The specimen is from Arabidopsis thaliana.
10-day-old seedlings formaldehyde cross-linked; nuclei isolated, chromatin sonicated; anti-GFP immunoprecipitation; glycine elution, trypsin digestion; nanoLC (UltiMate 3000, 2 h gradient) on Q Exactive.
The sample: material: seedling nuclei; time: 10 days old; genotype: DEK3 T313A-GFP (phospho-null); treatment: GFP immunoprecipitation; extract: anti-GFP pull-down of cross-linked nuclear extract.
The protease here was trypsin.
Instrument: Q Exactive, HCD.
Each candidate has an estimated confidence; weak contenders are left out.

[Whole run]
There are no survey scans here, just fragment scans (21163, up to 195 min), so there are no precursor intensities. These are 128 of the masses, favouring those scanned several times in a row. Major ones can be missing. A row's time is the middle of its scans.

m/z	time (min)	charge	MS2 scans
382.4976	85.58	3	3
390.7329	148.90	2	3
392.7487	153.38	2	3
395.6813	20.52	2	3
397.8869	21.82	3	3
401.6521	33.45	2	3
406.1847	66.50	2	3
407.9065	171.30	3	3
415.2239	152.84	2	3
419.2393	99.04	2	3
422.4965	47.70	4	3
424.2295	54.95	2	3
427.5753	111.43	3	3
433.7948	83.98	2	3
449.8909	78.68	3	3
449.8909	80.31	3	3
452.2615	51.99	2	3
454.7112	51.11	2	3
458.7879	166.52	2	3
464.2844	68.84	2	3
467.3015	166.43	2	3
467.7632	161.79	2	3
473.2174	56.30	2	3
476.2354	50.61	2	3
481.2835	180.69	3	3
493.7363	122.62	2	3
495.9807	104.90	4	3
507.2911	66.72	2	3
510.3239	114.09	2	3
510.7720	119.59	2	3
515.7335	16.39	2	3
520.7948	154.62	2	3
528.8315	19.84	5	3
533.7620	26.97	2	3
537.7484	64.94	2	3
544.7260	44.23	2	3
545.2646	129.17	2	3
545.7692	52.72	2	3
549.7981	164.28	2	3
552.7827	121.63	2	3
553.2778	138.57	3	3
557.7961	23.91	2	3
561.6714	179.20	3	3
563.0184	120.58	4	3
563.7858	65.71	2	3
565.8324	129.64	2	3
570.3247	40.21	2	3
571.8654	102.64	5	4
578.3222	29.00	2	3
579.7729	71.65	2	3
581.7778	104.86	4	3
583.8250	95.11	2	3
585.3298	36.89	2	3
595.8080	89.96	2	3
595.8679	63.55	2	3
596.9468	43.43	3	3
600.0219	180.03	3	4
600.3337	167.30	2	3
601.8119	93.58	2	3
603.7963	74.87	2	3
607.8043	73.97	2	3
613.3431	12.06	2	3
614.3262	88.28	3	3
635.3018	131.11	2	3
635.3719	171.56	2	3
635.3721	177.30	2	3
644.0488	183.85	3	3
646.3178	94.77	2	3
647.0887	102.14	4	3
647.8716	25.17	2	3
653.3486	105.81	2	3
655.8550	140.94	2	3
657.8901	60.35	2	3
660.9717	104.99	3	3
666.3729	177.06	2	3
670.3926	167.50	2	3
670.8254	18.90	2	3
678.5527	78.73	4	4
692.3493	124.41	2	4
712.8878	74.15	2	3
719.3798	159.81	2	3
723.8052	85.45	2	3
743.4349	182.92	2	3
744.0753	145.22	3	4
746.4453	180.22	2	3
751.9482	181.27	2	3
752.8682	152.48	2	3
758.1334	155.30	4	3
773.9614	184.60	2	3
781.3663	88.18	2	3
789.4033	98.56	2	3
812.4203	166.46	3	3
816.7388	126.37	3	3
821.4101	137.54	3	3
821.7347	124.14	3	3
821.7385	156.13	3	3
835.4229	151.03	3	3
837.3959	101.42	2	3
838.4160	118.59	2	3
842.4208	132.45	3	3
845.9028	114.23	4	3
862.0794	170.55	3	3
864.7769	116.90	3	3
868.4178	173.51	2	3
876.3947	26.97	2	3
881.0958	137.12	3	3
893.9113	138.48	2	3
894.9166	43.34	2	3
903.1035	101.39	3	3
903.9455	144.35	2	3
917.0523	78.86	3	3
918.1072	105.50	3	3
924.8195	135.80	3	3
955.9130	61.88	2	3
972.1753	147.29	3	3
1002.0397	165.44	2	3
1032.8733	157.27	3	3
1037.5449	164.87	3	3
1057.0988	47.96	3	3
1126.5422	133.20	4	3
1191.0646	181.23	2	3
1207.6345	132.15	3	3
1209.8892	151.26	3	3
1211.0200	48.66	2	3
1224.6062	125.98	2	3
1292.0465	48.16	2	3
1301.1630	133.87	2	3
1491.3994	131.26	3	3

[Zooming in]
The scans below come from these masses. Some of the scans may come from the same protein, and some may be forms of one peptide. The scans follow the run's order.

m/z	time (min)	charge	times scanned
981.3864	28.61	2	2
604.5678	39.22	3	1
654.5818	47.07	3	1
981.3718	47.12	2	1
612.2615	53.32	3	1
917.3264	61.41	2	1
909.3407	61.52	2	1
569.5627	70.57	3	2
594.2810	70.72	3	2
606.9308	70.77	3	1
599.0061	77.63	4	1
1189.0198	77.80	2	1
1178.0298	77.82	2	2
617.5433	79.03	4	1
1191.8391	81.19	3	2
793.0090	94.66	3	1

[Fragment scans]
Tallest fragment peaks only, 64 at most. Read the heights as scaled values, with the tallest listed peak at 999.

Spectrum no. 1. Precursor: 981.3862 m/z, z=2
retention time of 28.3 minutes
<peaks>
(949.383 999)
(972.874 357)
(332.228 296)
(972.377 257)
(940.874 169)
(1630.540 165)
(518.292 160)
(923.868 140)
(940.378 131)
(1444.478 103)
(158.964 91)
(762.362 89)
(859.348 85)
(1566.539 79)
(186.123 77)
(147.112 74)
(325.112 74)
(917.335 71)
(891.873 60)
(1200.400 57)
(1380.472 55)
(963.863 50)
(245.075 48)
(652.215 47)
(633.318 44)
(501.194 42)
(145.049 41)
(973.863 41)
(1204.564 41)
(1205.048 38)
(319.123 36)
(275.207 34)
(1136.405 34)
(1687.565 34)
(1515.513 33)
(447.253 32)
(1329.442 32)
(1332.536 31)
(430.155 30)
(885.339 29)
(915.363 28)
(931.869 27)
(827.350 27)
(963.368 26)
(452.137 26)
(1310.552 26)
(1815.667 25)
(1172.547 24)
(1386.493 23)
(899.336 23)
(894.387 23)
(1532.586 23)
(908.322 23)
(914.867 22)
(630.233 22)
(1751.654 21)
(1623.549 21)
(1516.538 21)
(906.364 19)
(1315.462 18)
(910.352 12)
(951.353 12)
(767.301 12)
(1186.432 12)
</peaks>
Peak assignments:
mz,ion
147.112,y1 +K
275.207,y2 +K
332.228,y3 +G
447.253,y4 +D
518.292,y5 +A
633.318,y6 +D
762.362,y7 +E
1310.552,y12
859.348,y16^2
923.868,y17^2 +E
245.075,b2 +DE
430.155,b4 +GQ
501.194,b5 +A
652.215,b6 +E(na)
1200.400,b11
1329.442,b12 +E
1444.478,b13 +D
1515.513,b14 +A
1630.540,b15 +D
1687.565,b16 +G
1815.667,b17 +K
908.322,b17^2
827.350,y16-CH4SO^2
891.873,y17-CH4SO^2
914.867,y17-H2O^2
915.363,y17-NH3^2
1136.405,b11-CH4SO
1380.472,b13-CH4SO
1566.539,b15-CH4SO
1623.549,b16-CH4SO
1751.654,b17-CH4SO
899.336,b17-H2O^2
949.383,parent-CH4SO^2
972.377,parent-H2O^2
972.874,parent-NH3^2
186.123,internal GK
Peptide: DEGQAEATNM(ox)DEDADGKK plus a sodium ion in place of a proton (+21.982 Da), site not determined
P(correct): 0.90
Alternative assignments: none found

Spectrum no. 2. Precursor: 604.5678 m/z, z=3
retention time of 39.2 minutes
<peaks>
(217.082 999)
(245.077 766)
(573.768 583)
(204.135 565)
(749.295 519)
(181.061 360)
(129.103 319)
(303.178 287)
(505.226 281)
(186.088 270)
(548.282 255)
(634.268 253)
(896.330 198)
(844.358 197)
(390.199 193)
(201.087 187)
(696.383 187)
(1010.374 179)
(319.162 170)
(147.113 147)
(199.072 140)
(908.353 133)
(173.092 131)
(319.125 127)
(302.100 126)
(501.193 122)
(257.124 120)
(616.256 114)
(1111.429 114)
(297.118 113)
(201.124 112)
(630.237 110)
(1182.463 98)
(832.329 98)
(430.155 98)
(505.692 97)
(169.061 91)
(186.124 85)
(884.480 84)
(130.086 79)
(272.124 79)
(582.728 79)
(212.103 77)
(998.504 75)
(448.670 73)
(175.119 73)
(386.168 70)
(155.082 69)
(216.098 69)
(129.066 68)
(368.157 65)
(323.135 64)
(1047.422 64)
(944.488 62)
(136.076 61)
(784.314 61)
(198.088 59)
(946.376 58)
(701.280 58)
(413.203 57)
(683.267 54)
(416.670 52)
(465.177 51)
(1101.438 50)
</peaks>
Compared with scan 1, the neutral mass is about 150.08 Da lighter. The peaks in common include scan 1's b2, b4, b5 and y1. Moved by the same mass, divided by the ion's charge: that scan's y16^2 to 784.314 (y15^2 here).
Peak assignments:
mz,ion
147.113,y1 +K
204.135,y2 +G
319.162,y3 +D
390.199,y4 +A
505.226,y5 +D
634.268,y6 +E
749.295,y7 +D
896.330,y8 +M(ox)
448.670,y8^2
1010.374,y9 +N
505.692,y9^2
1111.429,y10 +T
1182.463,y11 +A
784.314,y15^2
245.077,b2 +DE
302.100,b3 +G
430.155,b4 +Q
501.193,b5 +A
630.237,b6 +E
701.280,b7 +A
129.103,y1-H2O
130.086,y1-NH3
186.124,y2-H2O
616.256,y6-H2O
832.329,y8-CH4SO
416.670,y8-CH4SO^2
946.376,y9-CH4SO
1047.422,y10-CH4SO
582.728,y11-H2O^2
683.267,b7-H2O
217.082,a2
155.082,internal AT-H2O
173.092,internal AT
186.088,internal GQ
198.088,internal TN-H2O
201.087,internal AE
216.098,internal TN
257.124,internal GQA
272.124,internal AEA
386.168,internal EGQA
Peptide: DEGQAEATNM(ox)DEDADGK
P(correct): 0.99
Alternative assignments: none found

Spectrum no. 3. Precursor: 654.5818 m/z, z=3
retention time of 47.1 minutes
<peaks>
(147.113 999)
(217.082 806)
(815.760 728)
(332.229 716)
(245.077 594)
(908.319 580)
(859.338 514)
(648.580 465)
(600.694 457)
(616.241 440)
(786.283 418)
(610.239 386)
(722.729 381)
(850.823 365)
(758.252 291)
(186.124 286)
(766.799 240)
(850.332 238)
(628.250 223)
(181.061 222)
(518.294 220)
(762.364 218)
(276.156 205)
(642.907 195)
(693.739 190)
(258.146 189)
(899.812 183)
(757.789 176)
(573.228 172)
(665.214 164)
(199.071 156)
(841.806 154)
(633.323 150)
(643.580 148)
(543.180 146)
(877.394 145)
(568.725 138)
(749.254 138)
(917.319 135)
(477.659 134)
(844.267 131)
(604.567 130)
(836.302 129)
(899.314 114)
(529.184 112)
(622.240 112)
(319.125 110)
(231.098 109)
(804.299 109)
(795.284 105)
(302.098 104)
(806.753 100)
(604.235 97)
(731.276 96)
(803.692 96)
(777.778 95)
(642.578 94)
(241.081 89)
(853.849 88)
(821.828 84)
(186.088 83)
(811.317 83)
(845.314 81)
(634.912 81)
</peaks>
Same neutral mass as scan 1, at another charge, but 19 min later. A modification may sit on another residue here, which would move the fragments between the two sites. The peaks in common include scan 1's b2, b17^2, y1, y3, y5, y6, y7 and y16^2.
Peak assignments:
mz,ion
147.113,y1 +K
332.229,y3 +GK
518.294,y5 +AD
633.323,y6 +D
762.364,y7 +E
877.394,y8 +D
731.276,y13^2
766.799,y14^2 +A
859.338,y16^2 +GQ
573.228,y16^3
616.241,y17^3 +E
245.077,b2 +DE
302.098,b3 +G
908.319,b17^2
757.789,y14-H2O^2
821.828,y15-H2O^2
850.332,y16-H2O^2
850.823,y16-NH3^2
899.314,b17-H2O^2
899.812,b17-NH3^2
217.082,a2
648.580,parent-H2O^3
186.088,internal GQ
186.124,internal GK
Peptide: DEGQAEATNMDEDADGKK with a calcium ion in place of two protons (+37.947 Da); the site is not settled
P(correct): 0.90
Alternative assignments: none found

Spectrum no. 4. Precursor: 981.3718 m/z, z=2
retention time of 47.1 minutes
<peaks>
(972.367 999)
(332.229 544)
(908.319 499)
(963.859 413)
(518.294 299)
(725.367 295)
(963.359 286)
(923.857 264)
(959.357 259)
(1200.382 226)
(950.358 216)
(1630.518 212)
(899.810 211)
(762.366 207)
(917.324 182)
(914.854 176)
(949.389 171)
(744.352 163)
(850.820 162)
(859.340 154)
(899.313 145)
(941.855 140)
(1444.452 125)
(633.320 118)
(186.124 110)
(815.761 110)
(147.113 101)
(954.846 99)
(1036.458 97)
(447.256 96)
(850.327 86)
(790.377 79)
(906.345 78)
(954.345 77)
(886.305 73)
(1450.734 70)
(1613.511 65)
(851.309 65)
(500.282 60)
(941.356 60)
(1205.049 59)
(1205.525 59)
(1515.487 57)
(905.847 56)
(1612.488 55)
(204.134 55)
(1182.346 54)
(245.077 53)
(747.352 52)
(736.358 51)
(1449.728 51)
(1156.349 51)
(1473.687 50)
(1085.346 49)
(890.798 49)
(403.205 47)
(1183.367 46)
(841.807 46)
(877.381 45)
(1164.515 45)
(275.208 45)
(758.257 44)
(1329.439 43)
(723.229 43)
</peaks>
The same neutral mass as scan 3, at another charge and at about the same time. The peaks in common include that scan's b2, b17^2, y1, y3, y5, y6, y7 and y16^2.
Peak assignments:
mz,ion
147.113,y1 +K
275.208,y2 +K
332.229,y3 +G
447.256,y4 +D
518.294,y5 +A
633.320,y6 +D
762.366,y7 +E
859.340,y16^2
923.857,y17^2 +E
245.077,b2 +DE
1085.346,b10
1200.382,b11 +D
1444.452,b13 +ED
1515.487,b14 +A
1630.518,b15 +D
908.319,b17^2 +GK
500.282,y5-H2O
744.352,y7-H2O
850.327,y16-H2O^2
850.820,y16-NH3^2
914.854,y17-H2O^2
899.313,b17-H2O^2
899.810,b17-NH3^2
972.367,parent-H2O^2
186.124,internal GK
Peptide: DEGQAEATNMDEDADGKK + a calcium ion in place of two protons (+37.947 Da) (site open)
P(correct): 0.90
Alternative assignments: none found

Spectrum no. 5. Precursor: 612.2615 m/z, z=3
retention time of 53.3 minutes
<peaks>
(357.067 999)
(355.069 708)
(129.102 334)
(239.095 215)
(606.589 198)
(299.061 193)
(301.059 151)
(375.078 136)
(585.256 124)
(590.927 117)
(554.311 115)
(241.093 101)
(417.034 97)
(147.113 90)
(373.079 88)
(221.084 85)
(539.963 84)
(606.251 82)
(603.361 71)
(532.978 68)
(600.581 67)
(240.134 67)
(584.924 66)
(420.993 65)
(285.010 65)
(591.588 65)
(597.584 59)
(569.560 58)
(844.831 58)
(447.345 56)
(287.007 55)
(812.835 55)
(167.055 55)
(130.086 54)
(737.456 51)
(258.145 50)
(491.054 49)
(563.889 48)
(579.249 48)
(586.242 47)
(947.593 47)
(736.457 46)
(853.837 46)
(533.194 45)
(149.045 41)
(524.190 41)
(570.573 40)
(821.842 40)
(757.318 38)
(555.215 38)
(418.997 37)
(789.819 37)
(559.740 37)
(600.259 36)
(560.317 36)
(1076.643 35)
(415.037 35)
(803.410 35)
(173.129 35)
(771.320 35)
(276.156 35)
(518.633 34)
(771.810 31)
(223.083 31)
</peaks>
Peak assignments: none made
Peptide: no peptide assigned

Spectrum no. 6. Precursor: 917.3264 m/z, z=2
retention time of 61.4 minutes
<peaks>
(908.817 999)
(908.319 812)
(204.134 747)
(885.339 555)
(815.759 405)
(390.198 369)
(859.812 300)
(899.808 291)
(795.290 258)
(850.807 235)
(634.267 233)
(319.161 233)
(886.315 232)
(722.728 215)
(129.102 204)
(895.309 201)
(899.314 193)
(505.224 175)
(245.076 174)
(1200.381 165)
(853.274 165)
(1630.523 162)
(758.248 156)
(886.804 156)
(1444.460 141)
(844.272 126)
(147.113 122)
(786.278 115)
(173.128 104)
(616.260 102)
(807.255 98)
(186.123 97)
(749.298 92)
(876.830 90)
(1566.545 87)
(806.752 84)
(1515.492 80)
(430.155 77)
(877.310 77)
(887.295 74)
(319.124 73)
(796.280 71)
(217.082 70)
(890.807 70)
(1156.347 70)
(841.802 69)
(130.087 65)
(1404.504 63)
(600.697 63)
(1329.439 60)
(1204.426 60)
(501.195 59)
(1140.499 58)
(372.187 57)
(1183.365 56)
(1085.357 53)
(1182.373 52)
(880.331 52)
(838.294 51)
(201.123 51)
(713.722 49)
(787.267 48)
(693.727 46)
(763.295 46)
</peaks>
Against scan 2, this peptide measures about 21.96 Da heavier. Shared peaks include that scan's b5, y1, y2, y3, y4, y5, y6 and y7. Moved by the same mass, divided by the ion's charge: scan 2's y15^2 to 795.290.
Peak assignments:
mz,ion
147.113,y1 +K
204.134,y2 +G
319.161,y3 +D
390.198,y4 +A
505.224,y5 +D
634.267,y6 +E
749.298,y7 +D
880.331,y8 +M
1404.504,y13
795.290,y15^2 +GQ
859.812,y16^2 +E
245.076,b2 +DE
430.155,b4 +GQ
501.195,b5 +A
1085.357,b10
1200.381,b11 +D
1329.439,b12 +E
1444.460,b13 +D
1515.492,b14 +A
1630.523,b15 +D
129.102,y1-H2O
130.087,y1-NH3
186.123,y2-H2O
372.187,y4-H2O
616.260,y6-H2O
786.278,y15-H2O^2
850.807,y16-H2O^2
1182.373,b11-H2O
1183.365,b11-NH3
217.082,a2
908.319,parent-H2O^2
908.817,parent-NH3^2
Peptide: DEGQAEATNMDEDADGK, carrying a potassium ion in place of a proton (+37.956 Da) at an undetermined site
P(correct): 0.90
Alternative assignments: none found

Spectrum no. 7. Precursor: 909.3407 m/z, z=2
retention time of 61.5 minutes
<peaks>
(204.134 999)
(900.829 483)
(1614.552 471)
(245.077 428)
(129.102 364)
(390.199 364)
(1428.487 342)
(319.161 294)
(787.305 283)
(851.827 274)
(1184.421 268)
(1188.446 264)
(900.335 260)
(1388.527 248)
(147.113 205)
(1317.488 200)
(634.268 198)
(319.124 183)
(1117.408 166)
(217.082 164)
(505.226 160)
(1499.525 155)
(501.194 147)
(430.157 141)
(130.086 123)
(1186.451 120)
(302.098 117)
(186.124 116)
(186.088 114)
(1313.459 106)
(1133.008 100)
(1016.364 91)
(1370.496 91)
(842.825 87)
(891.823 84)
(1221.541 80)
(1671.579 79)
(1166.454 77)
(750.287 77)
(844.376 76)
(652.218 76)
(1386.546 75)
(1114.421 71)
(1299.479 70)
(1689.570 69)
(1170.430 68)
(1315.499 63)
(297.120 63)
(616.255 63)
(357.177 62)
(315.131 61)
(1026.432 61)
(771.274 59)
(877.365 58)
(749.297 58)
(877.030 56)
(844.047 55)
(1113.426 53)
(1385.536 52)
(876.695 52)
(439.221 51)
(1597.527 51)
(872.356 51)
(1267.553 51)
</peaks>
Relative to scan 2, the neutral mass is about 5.99 Da heavier. Shared peaks include scan 2's b5, y1, y2, y3, y4, y5, y6 and y7. Shifted by that mass, divided by the ion's charge: that scan's y15^2 to 787.305.
Peak assignments:
mz,ion
147.113,y1 +K
204.134,y2 +G
319.161,y3 +D
390.199,y4 +A
505.226,y5 +D
634.268,y6 +E
749.297,y7 +D
1166.454,y11
1317.488,y12 +E(na)
1388.527,y13 +A
787.305,y15^2 +GQ
851.827,y16^2 +E
245.077,b2 +DE
302.098,b3 +G
430.157,b4 +Q
501.194,b5 +A
652.218,b6 +E(na)
1184.421,b11
1313.459,b12 +E
1428.487,b13 +D
1499.525,b14 +A
1614.552,b15 +D
1671.579,b16 +G
129.102,y1-H2O
130.086,y1-NH3
186.124,y2-H2O
616.255,y6-H2O
1299.479,y12-H2O
750.287,y14-NH3^2
842.825,y16-H2O^2
1597.527,b15-NH3
217.082,a2
900.335,parent-H2O^2
900.829,parent-NH3^2
186.088,internal GQ
297.120,internal EGQ-H2O
315.131,internal EGQ
Peptide: DEGQAEATNMDEDADGK with a sodium ion in place of a proton (+21.982 Da) (unlocalised)
P(correct): 0.90
Alternative assignments: none found

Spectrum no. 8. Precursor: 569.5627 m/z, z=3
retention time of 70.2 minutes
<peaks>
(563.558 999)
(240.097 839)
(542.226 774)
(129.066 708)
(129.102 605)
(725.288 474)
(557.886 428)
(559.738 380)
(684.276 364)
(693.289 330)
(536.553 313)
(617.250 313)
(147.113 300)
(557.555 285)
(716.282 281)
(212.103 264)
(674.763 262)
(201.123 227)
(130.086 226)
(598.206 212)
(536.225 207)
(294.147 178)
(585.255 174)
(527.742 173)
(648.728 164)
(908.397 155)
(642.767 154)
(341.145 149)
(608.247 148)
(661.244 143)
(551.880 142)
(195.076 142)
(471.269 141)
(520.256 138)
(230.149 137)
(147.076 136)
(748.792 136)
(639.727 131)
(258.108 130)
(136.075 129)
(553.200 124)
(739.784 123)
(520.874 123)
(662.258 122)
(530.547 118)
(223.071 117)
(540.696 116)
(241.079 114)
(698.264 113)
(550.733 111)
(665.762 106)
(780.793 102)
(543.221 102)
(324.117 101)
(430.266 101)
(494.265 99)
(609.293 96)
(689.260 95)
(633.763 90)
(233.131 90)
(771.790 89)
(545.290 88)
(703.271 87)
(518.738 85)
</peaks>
Peak assignments:
mz,ion
147.113,y1 +K
294.147,y2 +M(ox)
494.265,y4 +TV
559.738,y10^2
617.250,y11^2 +D
674.763,y12^2 +D
725.288,y13^2 +T
258.108,b2 +EQ
129.102,y1-H2O
130.086,y1-NH3
230.149,y2-CH4SO
430.266,y4-CH4SO
527.742,y10-CH4SO^2
550.733,y10-H2O^2
585.255,y11-CH4SO^2
608.247,y11-H2O^2
642.767,y12-CH4SO^2
665.762,y12-H2O^2
693.289,y13-CH4SO^2
716.282,y13-H2O^2
240.097,b2-H2O
241.079,b2-NH3
341.145,b3-H2O
563.558,parent-H2O^3
Peptide: EQTDDGVSVEDTVM(ox)K, carrying a calcium ion in place of two protons (+37.947 Da) at an undetermined site
P(correct): 0.90
Alternative assignments: none found

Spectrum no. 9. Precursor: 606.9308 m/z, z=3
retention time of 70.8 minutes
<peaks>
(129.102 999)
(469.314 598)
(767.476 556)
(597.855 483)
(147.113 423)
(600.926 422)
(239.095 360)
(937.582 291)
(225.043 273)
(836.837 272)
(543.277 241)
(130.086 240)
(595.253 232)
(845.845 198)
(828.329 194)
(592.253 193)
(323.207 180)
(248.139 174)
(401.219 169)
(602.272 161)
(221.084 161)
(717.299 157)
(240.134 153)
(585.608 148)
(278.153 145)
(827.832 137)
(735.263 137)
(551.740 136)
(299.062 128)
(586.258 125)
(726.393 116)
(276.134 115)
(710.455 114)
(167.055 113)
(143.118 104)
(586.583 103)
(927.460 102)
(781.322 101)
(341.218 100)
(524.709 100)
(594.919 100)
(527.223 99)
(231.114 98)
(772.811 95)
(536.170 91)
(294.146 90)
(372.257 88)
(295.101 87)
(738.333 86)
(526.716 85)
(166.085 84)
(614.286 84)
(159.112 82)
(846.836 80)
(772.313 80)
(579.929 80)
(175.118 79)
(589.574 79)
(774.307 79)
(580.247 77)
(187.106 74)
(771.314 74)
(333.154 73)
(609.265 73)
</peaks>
Peak assignments: none made
Peptide: unidentified

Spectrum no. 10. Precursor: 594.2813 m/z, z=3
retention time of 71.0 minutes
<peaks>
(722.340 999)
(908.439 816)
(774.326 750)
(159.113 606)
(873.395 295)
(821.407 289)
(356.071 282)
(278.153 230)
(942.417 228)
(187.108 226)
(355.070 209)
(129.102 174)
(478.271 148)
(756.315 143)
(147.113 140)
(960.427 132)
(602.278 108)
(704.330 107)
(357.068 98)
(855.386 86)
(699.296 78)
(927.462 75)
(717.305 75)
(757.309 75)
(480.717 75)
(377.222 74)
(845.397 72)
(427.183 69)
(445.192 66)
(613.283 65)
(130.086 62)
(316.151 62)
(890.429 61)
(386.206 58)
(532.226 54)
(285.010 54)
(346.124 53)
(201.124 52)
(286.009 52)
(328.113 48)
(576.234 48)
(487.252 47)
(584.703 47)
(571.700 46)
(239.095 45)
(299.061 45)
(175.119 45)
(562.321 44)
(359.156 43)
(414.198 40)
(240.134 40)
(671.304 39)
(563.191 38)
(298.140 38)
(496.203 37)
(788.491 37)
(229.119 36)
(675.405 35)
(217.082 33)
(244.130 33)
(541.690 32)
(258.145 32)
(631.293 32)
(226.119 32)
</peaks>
Peak assignments:
mz,ion
147.113,y1 +K
278.153,y2 +M
377.222,y3 +V
478.271,y4 +T
722.340,y6 +ED
821.407,y7 +V
908.439,y8 +S
258.145,b2 +KE
386.206,b3 +Q
487.252,b4 +T
244.130,b4^2
602.278,b5 +D
717.305,b6 +D
359.156,b6^2
774.326,b7 +G
873.395,b8 +V
960.427,b9 +S
480.717,b9^2
129.102,y1-H2O
130.086,y1-NH3
704.330,y6-H2O
890.429,y8-H2O
240.134,b2-H2O
699.296,b6-H2O
756.315,b7-H2O
855.386,b8-H2O
942.417,b9-H2O
845.397,a8
159.113,internal VS-CO
187.108,internal VS
201.124,internal TV
217.082,internal TD
229.119,internal VE
298.140,internal SVE-H2O
316.151,internal SVE
328.113,internal EDT-H2O
346.124,internal EDT
445.192,internal VEDT
Peptide: KEQTDDGVSVEDTVMK
P(correct): 0.99
Alternative assignments: none found

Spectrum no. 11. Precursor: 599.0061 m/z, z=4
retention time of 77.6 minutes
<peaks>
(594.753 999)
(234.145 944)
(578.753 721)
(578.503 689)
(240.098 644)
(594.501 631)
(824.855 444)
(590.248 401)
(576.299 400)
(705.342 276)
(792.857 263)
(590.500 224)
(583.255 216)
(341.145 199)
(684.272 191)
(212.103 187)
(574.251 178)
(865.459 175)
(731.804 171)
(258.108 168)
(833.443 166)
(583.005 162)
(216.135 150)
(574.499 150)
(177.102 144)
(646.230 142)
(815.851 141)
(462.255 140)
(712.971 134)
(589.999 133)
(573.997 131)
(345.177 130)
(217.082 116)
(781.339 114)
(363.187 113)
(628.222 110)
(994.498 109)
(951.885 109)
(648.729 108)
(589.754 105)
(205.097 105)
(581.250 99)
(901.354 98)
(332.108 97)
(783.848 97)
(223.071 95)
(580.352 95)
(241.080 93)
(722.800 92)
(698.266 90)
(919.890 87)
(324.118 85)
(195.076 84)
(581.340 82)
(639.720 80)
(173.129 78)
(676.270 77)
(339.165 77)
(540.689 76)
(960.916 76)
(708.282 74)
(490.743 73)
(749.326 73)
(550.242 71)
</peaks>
Peak assignments:
mz,ion
234.145,y2 +SK
363.187,y3 +E
462.255,y4 +V
576.299,y5 +N
705.342,y6 +E
833.443,y7 +K
490.743,y8^2 +M(ox)
731.804,y12^2
781.339,y13^2 +V
824.855,y14^2 +S
550.242,y14^3
258.108,b2 +EQ
646.230,b6
216.135,y2-H2O
345.177,y3-H2O
722.800,y12-H2O^2
792.857,y14-CH4SO^2
815.851,y14-H2O^2
240.098,b2-H2O
241.080,b2-NH3
341.145,b3-H2O
628.222,b6-H2O
583.005,parent-CH4SO^4
594.501,parent-H2O^4
594.753,parent-NH3^4
217.082,internal TD
332.108,internal TDD
583.255,parent-CH4SO^4 13C
Peptide: EQTDDGVSVEDTVM(ox)KENVESK, carrying a potassium ion in place of a proton (+37.956 Da) at an undetermined site
P(correct): 0.90
Alternative assignments: none found

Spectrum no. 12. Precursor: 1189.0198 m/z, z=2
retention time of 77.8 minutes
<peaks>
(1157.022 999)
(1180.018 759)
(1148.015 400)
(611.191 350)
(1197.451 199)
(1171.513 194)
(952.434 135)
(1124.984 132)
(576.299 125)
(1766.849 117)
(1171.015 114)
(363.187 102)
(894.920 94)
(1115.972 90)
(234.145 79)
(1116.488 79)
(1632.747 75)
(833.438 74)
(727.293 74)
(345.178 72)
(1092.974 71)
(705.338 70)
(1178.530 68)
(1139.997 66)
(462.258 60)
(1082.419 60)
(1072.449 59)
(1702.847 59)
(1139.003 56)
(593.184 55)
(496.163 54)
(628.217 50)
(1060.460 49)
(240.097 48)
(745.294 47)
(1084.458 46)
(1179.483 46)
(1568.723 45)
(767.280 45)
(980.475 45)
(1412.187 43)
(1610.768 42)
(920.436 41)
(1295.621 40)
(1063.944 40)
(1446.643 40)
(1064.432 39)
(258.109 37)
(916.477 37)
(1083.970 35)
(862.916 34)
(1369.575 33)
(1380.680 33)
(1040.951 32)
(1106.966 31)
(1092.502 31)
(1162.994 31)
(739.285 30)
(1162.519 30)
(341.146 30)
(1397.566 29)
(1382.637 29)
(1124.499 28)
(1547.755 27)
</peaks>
Against scan 11, this peptide measures about 15.97 Da lighter. Shared peaks include scan 11's b2, y2, y3, y4, y5, y6 and y7.
Peak assignments:
mz,ion
234.145,y2 +SK
363.187,y3 +E
462.258,y4 +V
576.299,y5 +N
705.338,y6 +E
833.438,y7 +K
980.475,y8 +M(ox)
1295.621,y11 +DTV
1446.643,y12 +E(na)
1632.747,y14 +SV
894.920,y16^2 +GV
952.434,y17^2 +D
1060.460,y19^2 +TD
1124.499,y20^2 +Q
258.109,b2 +EQ
745.294,b7
1082.419,b10 +SVE(na)
1197.451,b11 +D
1397.566,b13 +TV
1072.449,b19^2
1115.972,b20^2 +S
345.178,y3-H2O
916.477,y8-CH4SO
1382.637,y12-CH4SO
862.916,y16-CH4SO^2
920.436,y17-CH4SO^2
1092.502,y20-CH4SO^2
240.097,b2-H2O
341.146,b3-H2O
628.217,b6-H2O
727.293,b7-H2O
1063.944,b19-NH3^2
1106.966,b20-H2O^2
1369.575,a13
1157.022,parent-CH4SO^2
1180.018,parent-H2O^2
Peptide: EQTDDGVSVEDTVM(ox)KENVESK + a sodium ion in place of a proton (+21.982 Da) (site open)
P(correct): 0.90
Alternative assignments: none found

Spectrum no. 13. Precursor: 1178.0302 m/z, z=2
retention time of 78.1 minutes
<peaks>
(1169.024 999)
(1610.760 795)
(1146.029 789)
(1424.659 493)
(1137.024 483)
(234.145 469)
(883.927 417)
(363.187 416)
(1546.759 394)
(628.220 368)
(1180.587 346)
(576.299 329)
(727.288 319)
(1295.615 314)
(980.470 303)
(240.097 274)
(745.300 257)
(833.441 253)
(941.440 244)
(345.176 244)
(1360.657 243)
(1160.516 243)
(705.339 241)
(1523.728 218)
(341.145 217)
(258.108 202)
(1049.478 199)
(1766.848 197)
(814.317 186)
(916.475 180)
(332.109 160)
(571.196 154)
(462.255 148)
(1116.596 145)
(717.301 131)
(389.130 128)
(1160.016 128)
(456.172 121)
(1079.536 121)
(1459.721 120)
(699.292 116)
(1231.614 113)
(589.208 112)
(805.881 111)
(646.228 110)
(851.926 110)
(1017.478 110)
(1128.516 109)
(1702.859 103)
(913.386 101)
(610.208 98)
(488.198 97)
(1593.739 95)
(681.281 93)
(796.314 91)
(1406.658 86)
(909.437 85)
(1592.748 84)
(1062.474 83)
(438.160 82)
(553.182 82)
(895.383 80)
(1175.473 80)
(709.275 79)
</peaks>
Compared with scan 12, this peptide measures about 21.98 Da lighter. Recurring here: that scan's y2, y3, y4, y5, y6, y7, y8 and y11. Shifted by that mass, divided by the ion's charge: that scan's b11 to 1175.473, y12 to 1424.659, y14 to 1610.760, y16^2 to 883.927, y17^2 to 941.440.
Peak assignments:
mz,ion
234.145,y2 +SK
363.187,y3 +E
462.255,y4 +V
576.299,y5 +N
705.339,y6 +E
833.441,y7 +K
980.470,y8 +M(ox)
1079.536,y9 +V
1180.587,y10 +T
1295.615,y11 +D
1424.659,y12 +E
1523.728,y13 +V
1610.760,y14 +S
805.881,y14^2
1766.848,y16 +GV
883.927,y16^2
941.440,y17^2 +D
1049.478,y19^2 +TD
258.108,b2 +EQ
589.208,b5 +TDD
646.228,b6 +G
745.300,b7 +V
1175.473,b11
345.176,y3-H2O
916.475,y8-CH4SO
1116.596,y10-CH4SO
1231.614,y11-CH4SO
1360.657,y12-CH4SO
1406.658,y12-H2O
1459.721,y13-CH4SO
1546.759,y14-CH4SO
1592.748,y14-H2O
1593.739,y14-NH3
1702.859,y16-CH4SO
851.926,y16-CH4SO^2
909.437,y17-CH4SO^2
1017.478,y19-CH4SO^2
240.097,b2-H2O
341.145,b3-H2O
456.172,b4-H2O
571.196,b5-H2O
628.220,b6-H2O
727.288,b7-H2O
814.317,b8-H2O
913.386,b9-H2O
717.301,a7
1146.029,parent-CH4SO^2
1169.024,parent-H2O^2
332.109,internal TDD
389.130,internal TDDG
Peptide: EQTDDGVSVEDTVM(ox)KENVESK
P(correct): 0.99
Alternative assignments: none found

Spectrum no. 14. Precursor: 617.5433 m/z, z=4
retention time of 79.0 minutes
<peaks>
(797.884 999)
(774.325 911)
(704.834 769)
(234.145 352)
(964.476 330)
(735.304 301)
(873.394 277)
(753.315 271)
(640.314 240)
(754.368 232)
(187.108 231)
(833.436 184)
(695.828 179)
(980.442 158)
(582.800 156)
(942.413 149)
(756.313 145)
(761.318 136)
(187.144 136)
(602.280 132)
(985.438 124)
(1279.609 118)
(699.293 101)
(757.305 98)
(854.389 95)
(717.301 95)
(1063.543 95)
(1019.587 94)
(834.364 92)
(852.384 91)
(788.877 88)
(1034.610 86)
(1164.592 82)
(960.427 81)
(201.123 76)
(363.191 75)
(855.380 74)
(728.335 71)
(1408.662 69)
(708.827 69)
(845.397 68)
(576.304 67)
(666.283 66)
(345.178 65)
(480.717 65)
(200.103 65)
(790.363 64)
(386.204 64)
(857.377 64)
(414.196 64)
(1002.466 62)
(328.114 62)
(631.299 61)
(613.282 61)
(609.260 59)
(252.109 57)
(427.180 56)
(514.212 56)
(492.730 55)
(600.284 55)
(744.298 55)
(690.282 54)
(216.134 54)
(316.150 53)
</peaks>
Relative to scan 10, this peptide measures about 686.32 Da heavier. Shared peaks include scan 10's b3, b5, b6, b7, b8, b9 and b9^2. Moved by the same mass: scan 10's y1 to 833.436 (y7 here), y2 to 964.476 (y8 here), y3 to 1063.543 (y9 here), y4 to 1164.592 (y10 here), y6 to 1408.662 (y12 here).
Peak assignments:
mz,ion
234.145,y2 +SK
363.191,y3 +E
576.304,y5 +NV
833.436,y7 +KE
964.476,y8 +M
1063.543,y9 +V
1164.592,y10 +T
582.800,y10^2
1279.609,y11 +D
640.314,y11^2
1408.662,y12 +E
704.834,y12^2
754.368,y13^2 +V
797.884,y14^2 +S
386.204,b3 +KEQ
602.280,b5 +TD
717.301,b6 +D
774.325,b7 +G
873.394,b8 +V
960.427,b9 +S
480.717,b9^2
216.134,y2-H2O
345.178,y3-H2O
695.828,y12-H2O^2
788.877,y14-H2O^2
699.293,b6-H2O
756.313,b7-H2O
757.305,b7-NH3
855.380,b8-H2O
942.413,b9-H2O
845.397,a8
613.282,parent-NH3^4
187.108,internal VS
201.123,internal TV
316.150,internal SVE
Peptide: KEQTDDGVSVEDTVMKENVESK
P(correct): 0.99
Alternative assignments: none found

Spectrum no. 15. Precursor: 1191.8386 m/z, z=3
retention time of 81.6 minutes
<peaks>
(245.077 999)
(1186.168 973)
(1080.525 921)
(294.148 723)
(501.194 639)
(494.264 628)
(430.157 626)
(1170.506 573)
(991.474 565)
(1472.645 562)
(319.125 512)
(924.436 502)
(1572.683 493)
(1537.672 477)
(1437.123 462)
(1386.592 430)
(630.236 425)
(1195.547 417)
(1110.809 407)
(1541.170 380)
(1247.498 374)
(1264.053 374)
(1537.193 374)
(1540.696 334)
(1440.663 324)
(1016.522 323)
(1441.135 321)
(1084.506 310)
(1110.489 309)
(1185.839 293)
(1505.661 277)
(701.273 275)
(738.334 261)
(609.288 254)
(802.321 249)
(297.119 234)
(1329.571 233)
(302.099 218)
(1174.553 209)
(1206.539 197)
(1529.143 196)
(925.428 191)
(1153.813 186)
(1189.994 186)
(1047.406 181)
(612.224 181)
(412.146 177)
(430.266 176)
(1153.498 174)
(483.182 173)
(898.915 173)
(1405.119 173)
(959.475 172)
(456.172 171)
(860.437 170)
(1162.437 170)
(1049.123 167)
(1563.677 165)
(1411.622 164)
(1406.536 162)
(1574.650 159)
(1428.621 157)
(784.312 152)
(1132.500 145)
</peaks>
Compared with scan 2, the neutral mass is about 1761.81 Da heavier. Shared peaks include that scan's b2, b3, b4, b5, b6 and b7. Moved by the same mass, divided by the ion's charge: that scan's y8^2 to 1329.571 (y24^2 here), y9^2 to 1386.592 (y25^2 here).
Peak assignments:
mz,ion
294.148,y2 +M(ox)K
494.264,y4 +TV
609.288,y5 +D
738.334,y6 +E
924.436,y8 +SV
1080.525,y10 +GV
1195.547,y11 +D
1411.622,y13 +TD
898.915,y16^2 +KEQ
991.474,y18^2 +GK
1084.506,y20^2 +AD
1206.539,y22^2 +ED
1264.053,y23^2 +D
1329.571,y24^2 +M
1386.592,y25^2 +N
1437.123,y26^2 +T
1472.645,y27^2 +A
1572.683,y29^2 +AE
1153.498,y32^3 +EGQ
245.077,b2 +DE
302.099,b3 +G
430.157,b4 +Q
501.194,b5 +A
630.236,b6 +E
701.273,b7 +A
802.321,b8 +T
1047.406,b10 +NM
1162.437,b11 +D
1247.498,b23^2
430.266,y4-CH4SO
860.437,y8-CH4SO
1016.522,y10-CH4SO
959.475,y18-CH4SO^2
1405.119,y26-CH4SO^2
1563.677,y29-H2O^2
412.146,b4-H2O
483.182,b5-H2O
612.224,b6-H2O
784.312,b8-H2O
1170.506,parent-CH4SO^3
1185.839,parent-H2O^3
1186.168,parent-NH3^3
Peptide: DEGQAEATNMDEDADGKKEQTDDGVSVEDTVM(ox)K
P(correct): 0.99
Alternative assignments: none found

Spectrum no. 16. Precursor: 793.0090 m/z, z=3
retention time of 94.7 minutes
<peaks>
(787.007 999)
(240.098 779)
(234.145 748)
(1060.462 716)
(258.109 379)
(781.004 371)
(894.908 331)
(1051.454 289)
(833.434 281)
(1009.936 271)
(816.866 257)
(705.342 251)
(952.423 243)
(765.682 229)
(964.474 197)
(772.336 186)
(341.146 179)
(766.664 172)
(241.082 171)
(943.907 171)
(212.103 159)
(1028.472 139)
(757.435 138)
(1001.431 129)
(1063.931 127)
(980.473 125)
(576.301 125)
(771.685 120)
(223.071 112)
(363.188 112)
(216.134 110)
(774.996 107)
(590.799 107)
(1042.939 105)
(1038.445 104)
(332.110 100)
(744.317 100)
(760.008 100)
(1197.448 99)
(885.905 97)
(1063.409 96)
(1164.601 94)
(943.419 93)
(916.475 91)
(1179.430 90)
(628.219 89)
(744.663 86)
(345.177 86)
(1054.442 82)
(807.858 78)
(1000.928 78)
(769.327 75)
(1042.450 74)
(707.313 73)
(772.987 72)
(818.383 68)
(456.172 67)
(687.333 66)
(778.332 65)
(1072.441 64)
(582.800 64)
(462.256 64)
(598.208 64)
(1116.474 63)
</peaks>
Relative to scan 11, the neutral mass is about 15.99 Da lighter. Shared peaks include that scan's b2, y2, y3, y4, y5, y6 and y7. Shifted by that mass, divided by the ion's charge: scan 11's y14^2 to 816.866.
Peak assignments:
mz,ion
234.145,y2 +SK
363.188,y3 +E
462.256,y4 +V
576.301,y5 +N
705.342,y6 +E
833.434,y7 +K
964.474,y8 +M
1164.601,y10 +TV
582.800,y10^2
816.866,y14^2
894.908,y16^2 +GV
952.423,y17^2 +D
1009.936,y18^2 +D
1060.462,y19^2 +T
707.313,y19^3
258.109,b2 +EQ
1072.441,b19^2
216.134,y2-H2O
345.177,y3-H2O
687.333,y6-H2O
807.858,y14-H2O^2
885.905,y16-H2O^2
943.419,y17-H2O^2
943.907,y17-NH3^2
1000.928,y18-H2O^2
1001.431,y18-NH3^2
1051.454,y19-H2O^2
240.098,b2-H2O
241.082,b2-NH3
341.146,b3-H2O
456.172,b4-H2O
628.219,b6-H2O
1063.931,b19-NH3^2
787.007,parent-H2O^3
332.110,internal TDD
Peptide: EQTDDGVSVEDTVMKENVESK with a potassium ion in place of a proton (+37.956 Da) (unlocalised)
P(correct): 0.90
Alternative assignments: none found

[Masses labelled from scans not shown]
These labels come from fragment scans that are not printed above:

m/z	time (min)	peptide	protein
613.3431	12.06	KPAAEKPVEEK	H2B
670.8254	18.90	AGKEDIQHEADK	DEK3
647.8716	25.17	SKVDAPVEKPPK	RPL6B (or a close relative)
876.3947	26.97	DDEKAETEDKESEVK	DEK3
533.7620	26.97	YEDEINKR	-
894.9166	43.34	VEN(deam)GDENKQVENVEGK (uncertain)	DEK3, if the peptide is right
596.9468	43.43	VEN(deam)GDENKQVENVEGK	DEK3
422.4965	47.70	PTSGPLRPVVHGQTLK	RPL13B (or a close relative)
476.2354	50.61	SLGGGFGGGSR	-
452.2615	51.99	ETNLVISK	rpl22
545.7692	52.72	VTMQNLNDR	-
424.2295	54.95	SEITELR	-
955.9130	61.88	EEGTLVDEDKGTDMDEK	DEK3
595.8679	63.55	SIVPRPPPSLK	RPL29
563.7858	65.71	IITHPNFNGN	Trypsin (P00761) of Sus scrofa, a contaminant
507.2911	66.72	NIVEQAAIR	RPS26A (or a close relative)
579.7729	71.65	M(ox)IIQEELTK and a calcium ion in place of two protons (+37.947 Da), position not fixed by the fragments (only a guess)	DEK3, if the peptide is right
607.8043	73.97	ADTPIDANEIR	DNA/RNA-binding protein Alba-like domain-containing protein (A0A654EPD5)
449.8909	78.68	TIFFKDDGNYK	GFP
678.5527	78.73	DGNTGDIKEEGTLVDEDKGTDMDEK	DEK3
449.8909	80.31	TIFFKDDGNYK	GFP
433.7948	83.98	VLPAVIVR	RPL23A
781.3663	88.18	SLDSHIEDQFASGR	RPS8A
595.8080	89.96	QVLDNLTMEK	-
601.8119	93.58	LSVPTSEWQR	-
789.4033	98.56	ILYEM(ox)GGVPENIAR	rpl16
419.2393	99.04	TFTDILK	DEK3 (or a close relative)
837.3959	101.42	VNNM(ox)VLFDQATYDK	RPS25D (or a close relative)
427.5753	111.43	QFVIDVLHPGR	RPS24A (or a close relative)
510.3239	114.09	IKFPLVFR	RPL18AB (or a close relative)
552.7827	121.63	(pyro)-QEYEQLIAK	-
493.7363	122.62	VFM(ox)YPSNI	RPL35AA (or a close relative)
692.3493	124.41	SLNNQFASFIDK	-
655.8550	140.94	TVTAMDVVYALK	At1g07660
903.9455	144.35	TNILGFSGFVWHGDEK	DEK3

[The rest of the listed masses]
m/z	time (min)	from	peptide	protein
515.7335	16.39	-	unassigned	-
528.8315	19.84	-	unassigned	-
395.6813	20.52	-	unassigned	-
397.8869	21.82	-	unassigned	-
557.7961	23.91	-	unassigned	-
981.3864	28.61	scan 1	DEGQAEATNM(ox)DEDADGKK with a sodium ion in place of a proton (+21.982 Da); the site is not settled	DEK3
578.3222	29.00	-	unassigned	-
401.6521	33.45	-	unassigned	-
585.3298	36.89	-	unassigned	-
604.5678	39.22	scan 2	DEGQAEATNM(ox)DEDADGK	DEK3
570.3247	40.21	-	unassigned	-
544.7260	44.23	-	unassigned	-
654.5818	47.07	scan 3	DEGQAEATNMDEDADGKK with a calcium ion in place of two protons (+37.947 Da) (unlocalised)	DEK3
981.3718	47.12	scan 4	DEGQAEATNMDEDADGKK with a calcium ion in place of two protons (+37.947 Da) (unlocalised)	DEK3
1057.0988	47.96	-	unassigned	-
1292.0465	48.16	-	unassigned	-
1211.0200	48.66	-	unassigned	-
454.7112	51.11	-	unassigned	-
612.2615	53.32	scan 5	unassigned	-
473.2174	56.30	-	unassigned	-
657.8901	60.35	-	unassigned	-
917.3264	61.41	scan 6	DEGQAEATNMDEDADGK, carrying a potassium ion in place of a proton (+37.956 Da) at an undetermined site	DEK3
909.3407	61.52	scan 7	DEGQAEATNMDEDADGK with a sodium ion in place of a proton (+21.982 Da); the site is not settled	DEK3
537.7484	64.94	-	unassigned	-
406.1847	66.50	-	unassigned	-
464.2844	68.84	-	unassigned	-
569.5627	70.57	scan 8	EQTDDGVSVEDTVM(ox)K + a calcium ion in place of two protons (+37.947 Da) (site open)	DEK3
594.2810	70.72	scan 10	KEQTDDGVSVEDTVMK	DEK3
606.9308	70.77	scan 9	unassigned	-
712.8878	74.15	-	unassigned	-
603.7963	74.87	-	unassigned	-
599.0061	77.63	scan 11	EQTDDGVSVEDTVM(ox)KENVESK with a potassium ion in place of a proton (+37.956 Da); the site is not settled	DEK3
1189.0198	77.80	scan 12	EQTDDGVSVEDTVM(ox)KENVESK with a sodium ion in place of a proton (+21.982 Da) (unlocalised)	DEK3
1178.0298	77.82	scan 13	EQTDDGVSVEDTVM(ox)KENVESK	DEK3
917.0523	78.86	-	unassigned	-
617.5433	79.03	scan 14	KEQTDDGVSVEDTVMKENVESK	DEK3
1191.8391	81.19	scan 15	DEGQAEATNMDEDADGKKEQTDDGVSVEDTVM(ox)K	DEK3
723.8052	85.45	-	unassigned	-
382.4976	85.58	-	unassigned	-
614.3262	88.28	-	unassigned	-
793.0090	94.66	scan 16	EQTDDGVSVEDTVMKENVESK with a potassium ion in place of a proton (+37.956 Da); the site is not settled	DEK3
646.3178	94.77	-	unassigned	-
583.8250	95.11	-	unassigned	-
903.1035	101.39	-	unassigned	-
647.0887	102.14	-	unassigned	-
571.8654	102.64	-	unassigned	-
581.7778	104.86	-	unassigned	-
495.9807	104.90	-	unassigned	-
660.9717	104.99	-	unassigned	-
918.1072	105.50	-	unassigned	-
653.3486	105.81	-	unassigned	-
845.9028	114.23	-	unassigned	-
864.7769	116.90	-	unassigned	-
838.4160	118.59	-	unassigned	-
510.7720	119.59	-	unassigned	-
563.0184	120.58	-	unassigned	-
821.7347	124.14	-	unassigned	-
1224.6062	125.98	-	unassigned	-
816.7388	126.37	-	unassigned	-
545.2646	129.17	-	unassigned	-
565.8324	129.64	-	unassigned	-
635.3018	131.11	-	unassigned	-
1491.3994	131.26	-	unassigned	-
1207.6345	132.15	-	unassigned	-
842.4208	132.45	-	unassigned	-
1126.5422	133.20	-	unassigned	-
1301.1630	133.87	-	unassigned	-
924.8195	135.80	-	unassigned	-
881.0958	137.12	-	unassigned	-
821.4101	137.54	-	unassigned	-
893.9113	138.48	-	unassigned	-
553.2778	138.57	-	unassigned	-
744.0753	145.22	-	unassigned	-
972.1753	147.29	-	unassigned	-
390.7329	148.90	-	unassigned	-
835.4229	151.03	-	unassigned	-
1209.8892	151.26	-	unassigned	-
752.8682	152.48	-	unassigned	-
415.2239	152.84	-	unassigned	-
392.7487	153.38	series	probably an ethoxylated polymer, one of a series 44.026 Da apart in neutral mass	-
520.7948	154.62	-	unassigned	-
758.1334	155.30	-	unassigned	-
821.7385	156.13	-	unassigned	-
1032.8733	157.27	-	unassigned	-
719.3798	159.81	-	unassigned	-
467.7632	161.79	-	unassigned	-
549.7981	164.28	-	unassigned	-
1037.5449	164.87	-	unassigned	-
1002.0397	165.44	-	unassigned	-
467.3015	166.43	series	probably an ethoxylated polymer, one of a series 44.026 Da apart in neutral mass	-
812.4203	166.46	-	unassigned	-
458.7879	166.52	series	probably an ethoxylated polymer, one of a series 44.026 Da apart in neutral mass	-
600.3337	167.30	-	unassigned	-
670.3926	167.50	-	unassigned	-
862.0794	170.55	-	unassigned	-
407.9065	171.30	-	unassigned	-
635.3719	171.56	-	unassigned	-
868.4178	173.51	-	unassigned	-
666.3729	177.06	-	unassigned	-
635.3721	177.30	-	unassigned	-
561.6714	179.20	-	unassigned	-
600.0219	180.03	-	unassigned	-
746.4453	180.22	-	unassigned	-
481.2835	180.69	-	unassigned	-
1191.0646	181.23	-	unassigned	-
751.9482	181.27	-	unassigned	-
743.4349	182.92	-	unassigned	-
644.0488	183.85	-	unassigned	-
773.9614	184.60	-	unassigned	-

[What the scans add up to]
- Scans 1, 2, 3, 4, 6, 7, 8, 10, 11, 12, 13, 14, 15 and 16: 7 peptides of DEK domain-containing chromatin-associated protein 3 (DEK3, Q9SUA1). These scans cover residues 95-133 of its 763 residues.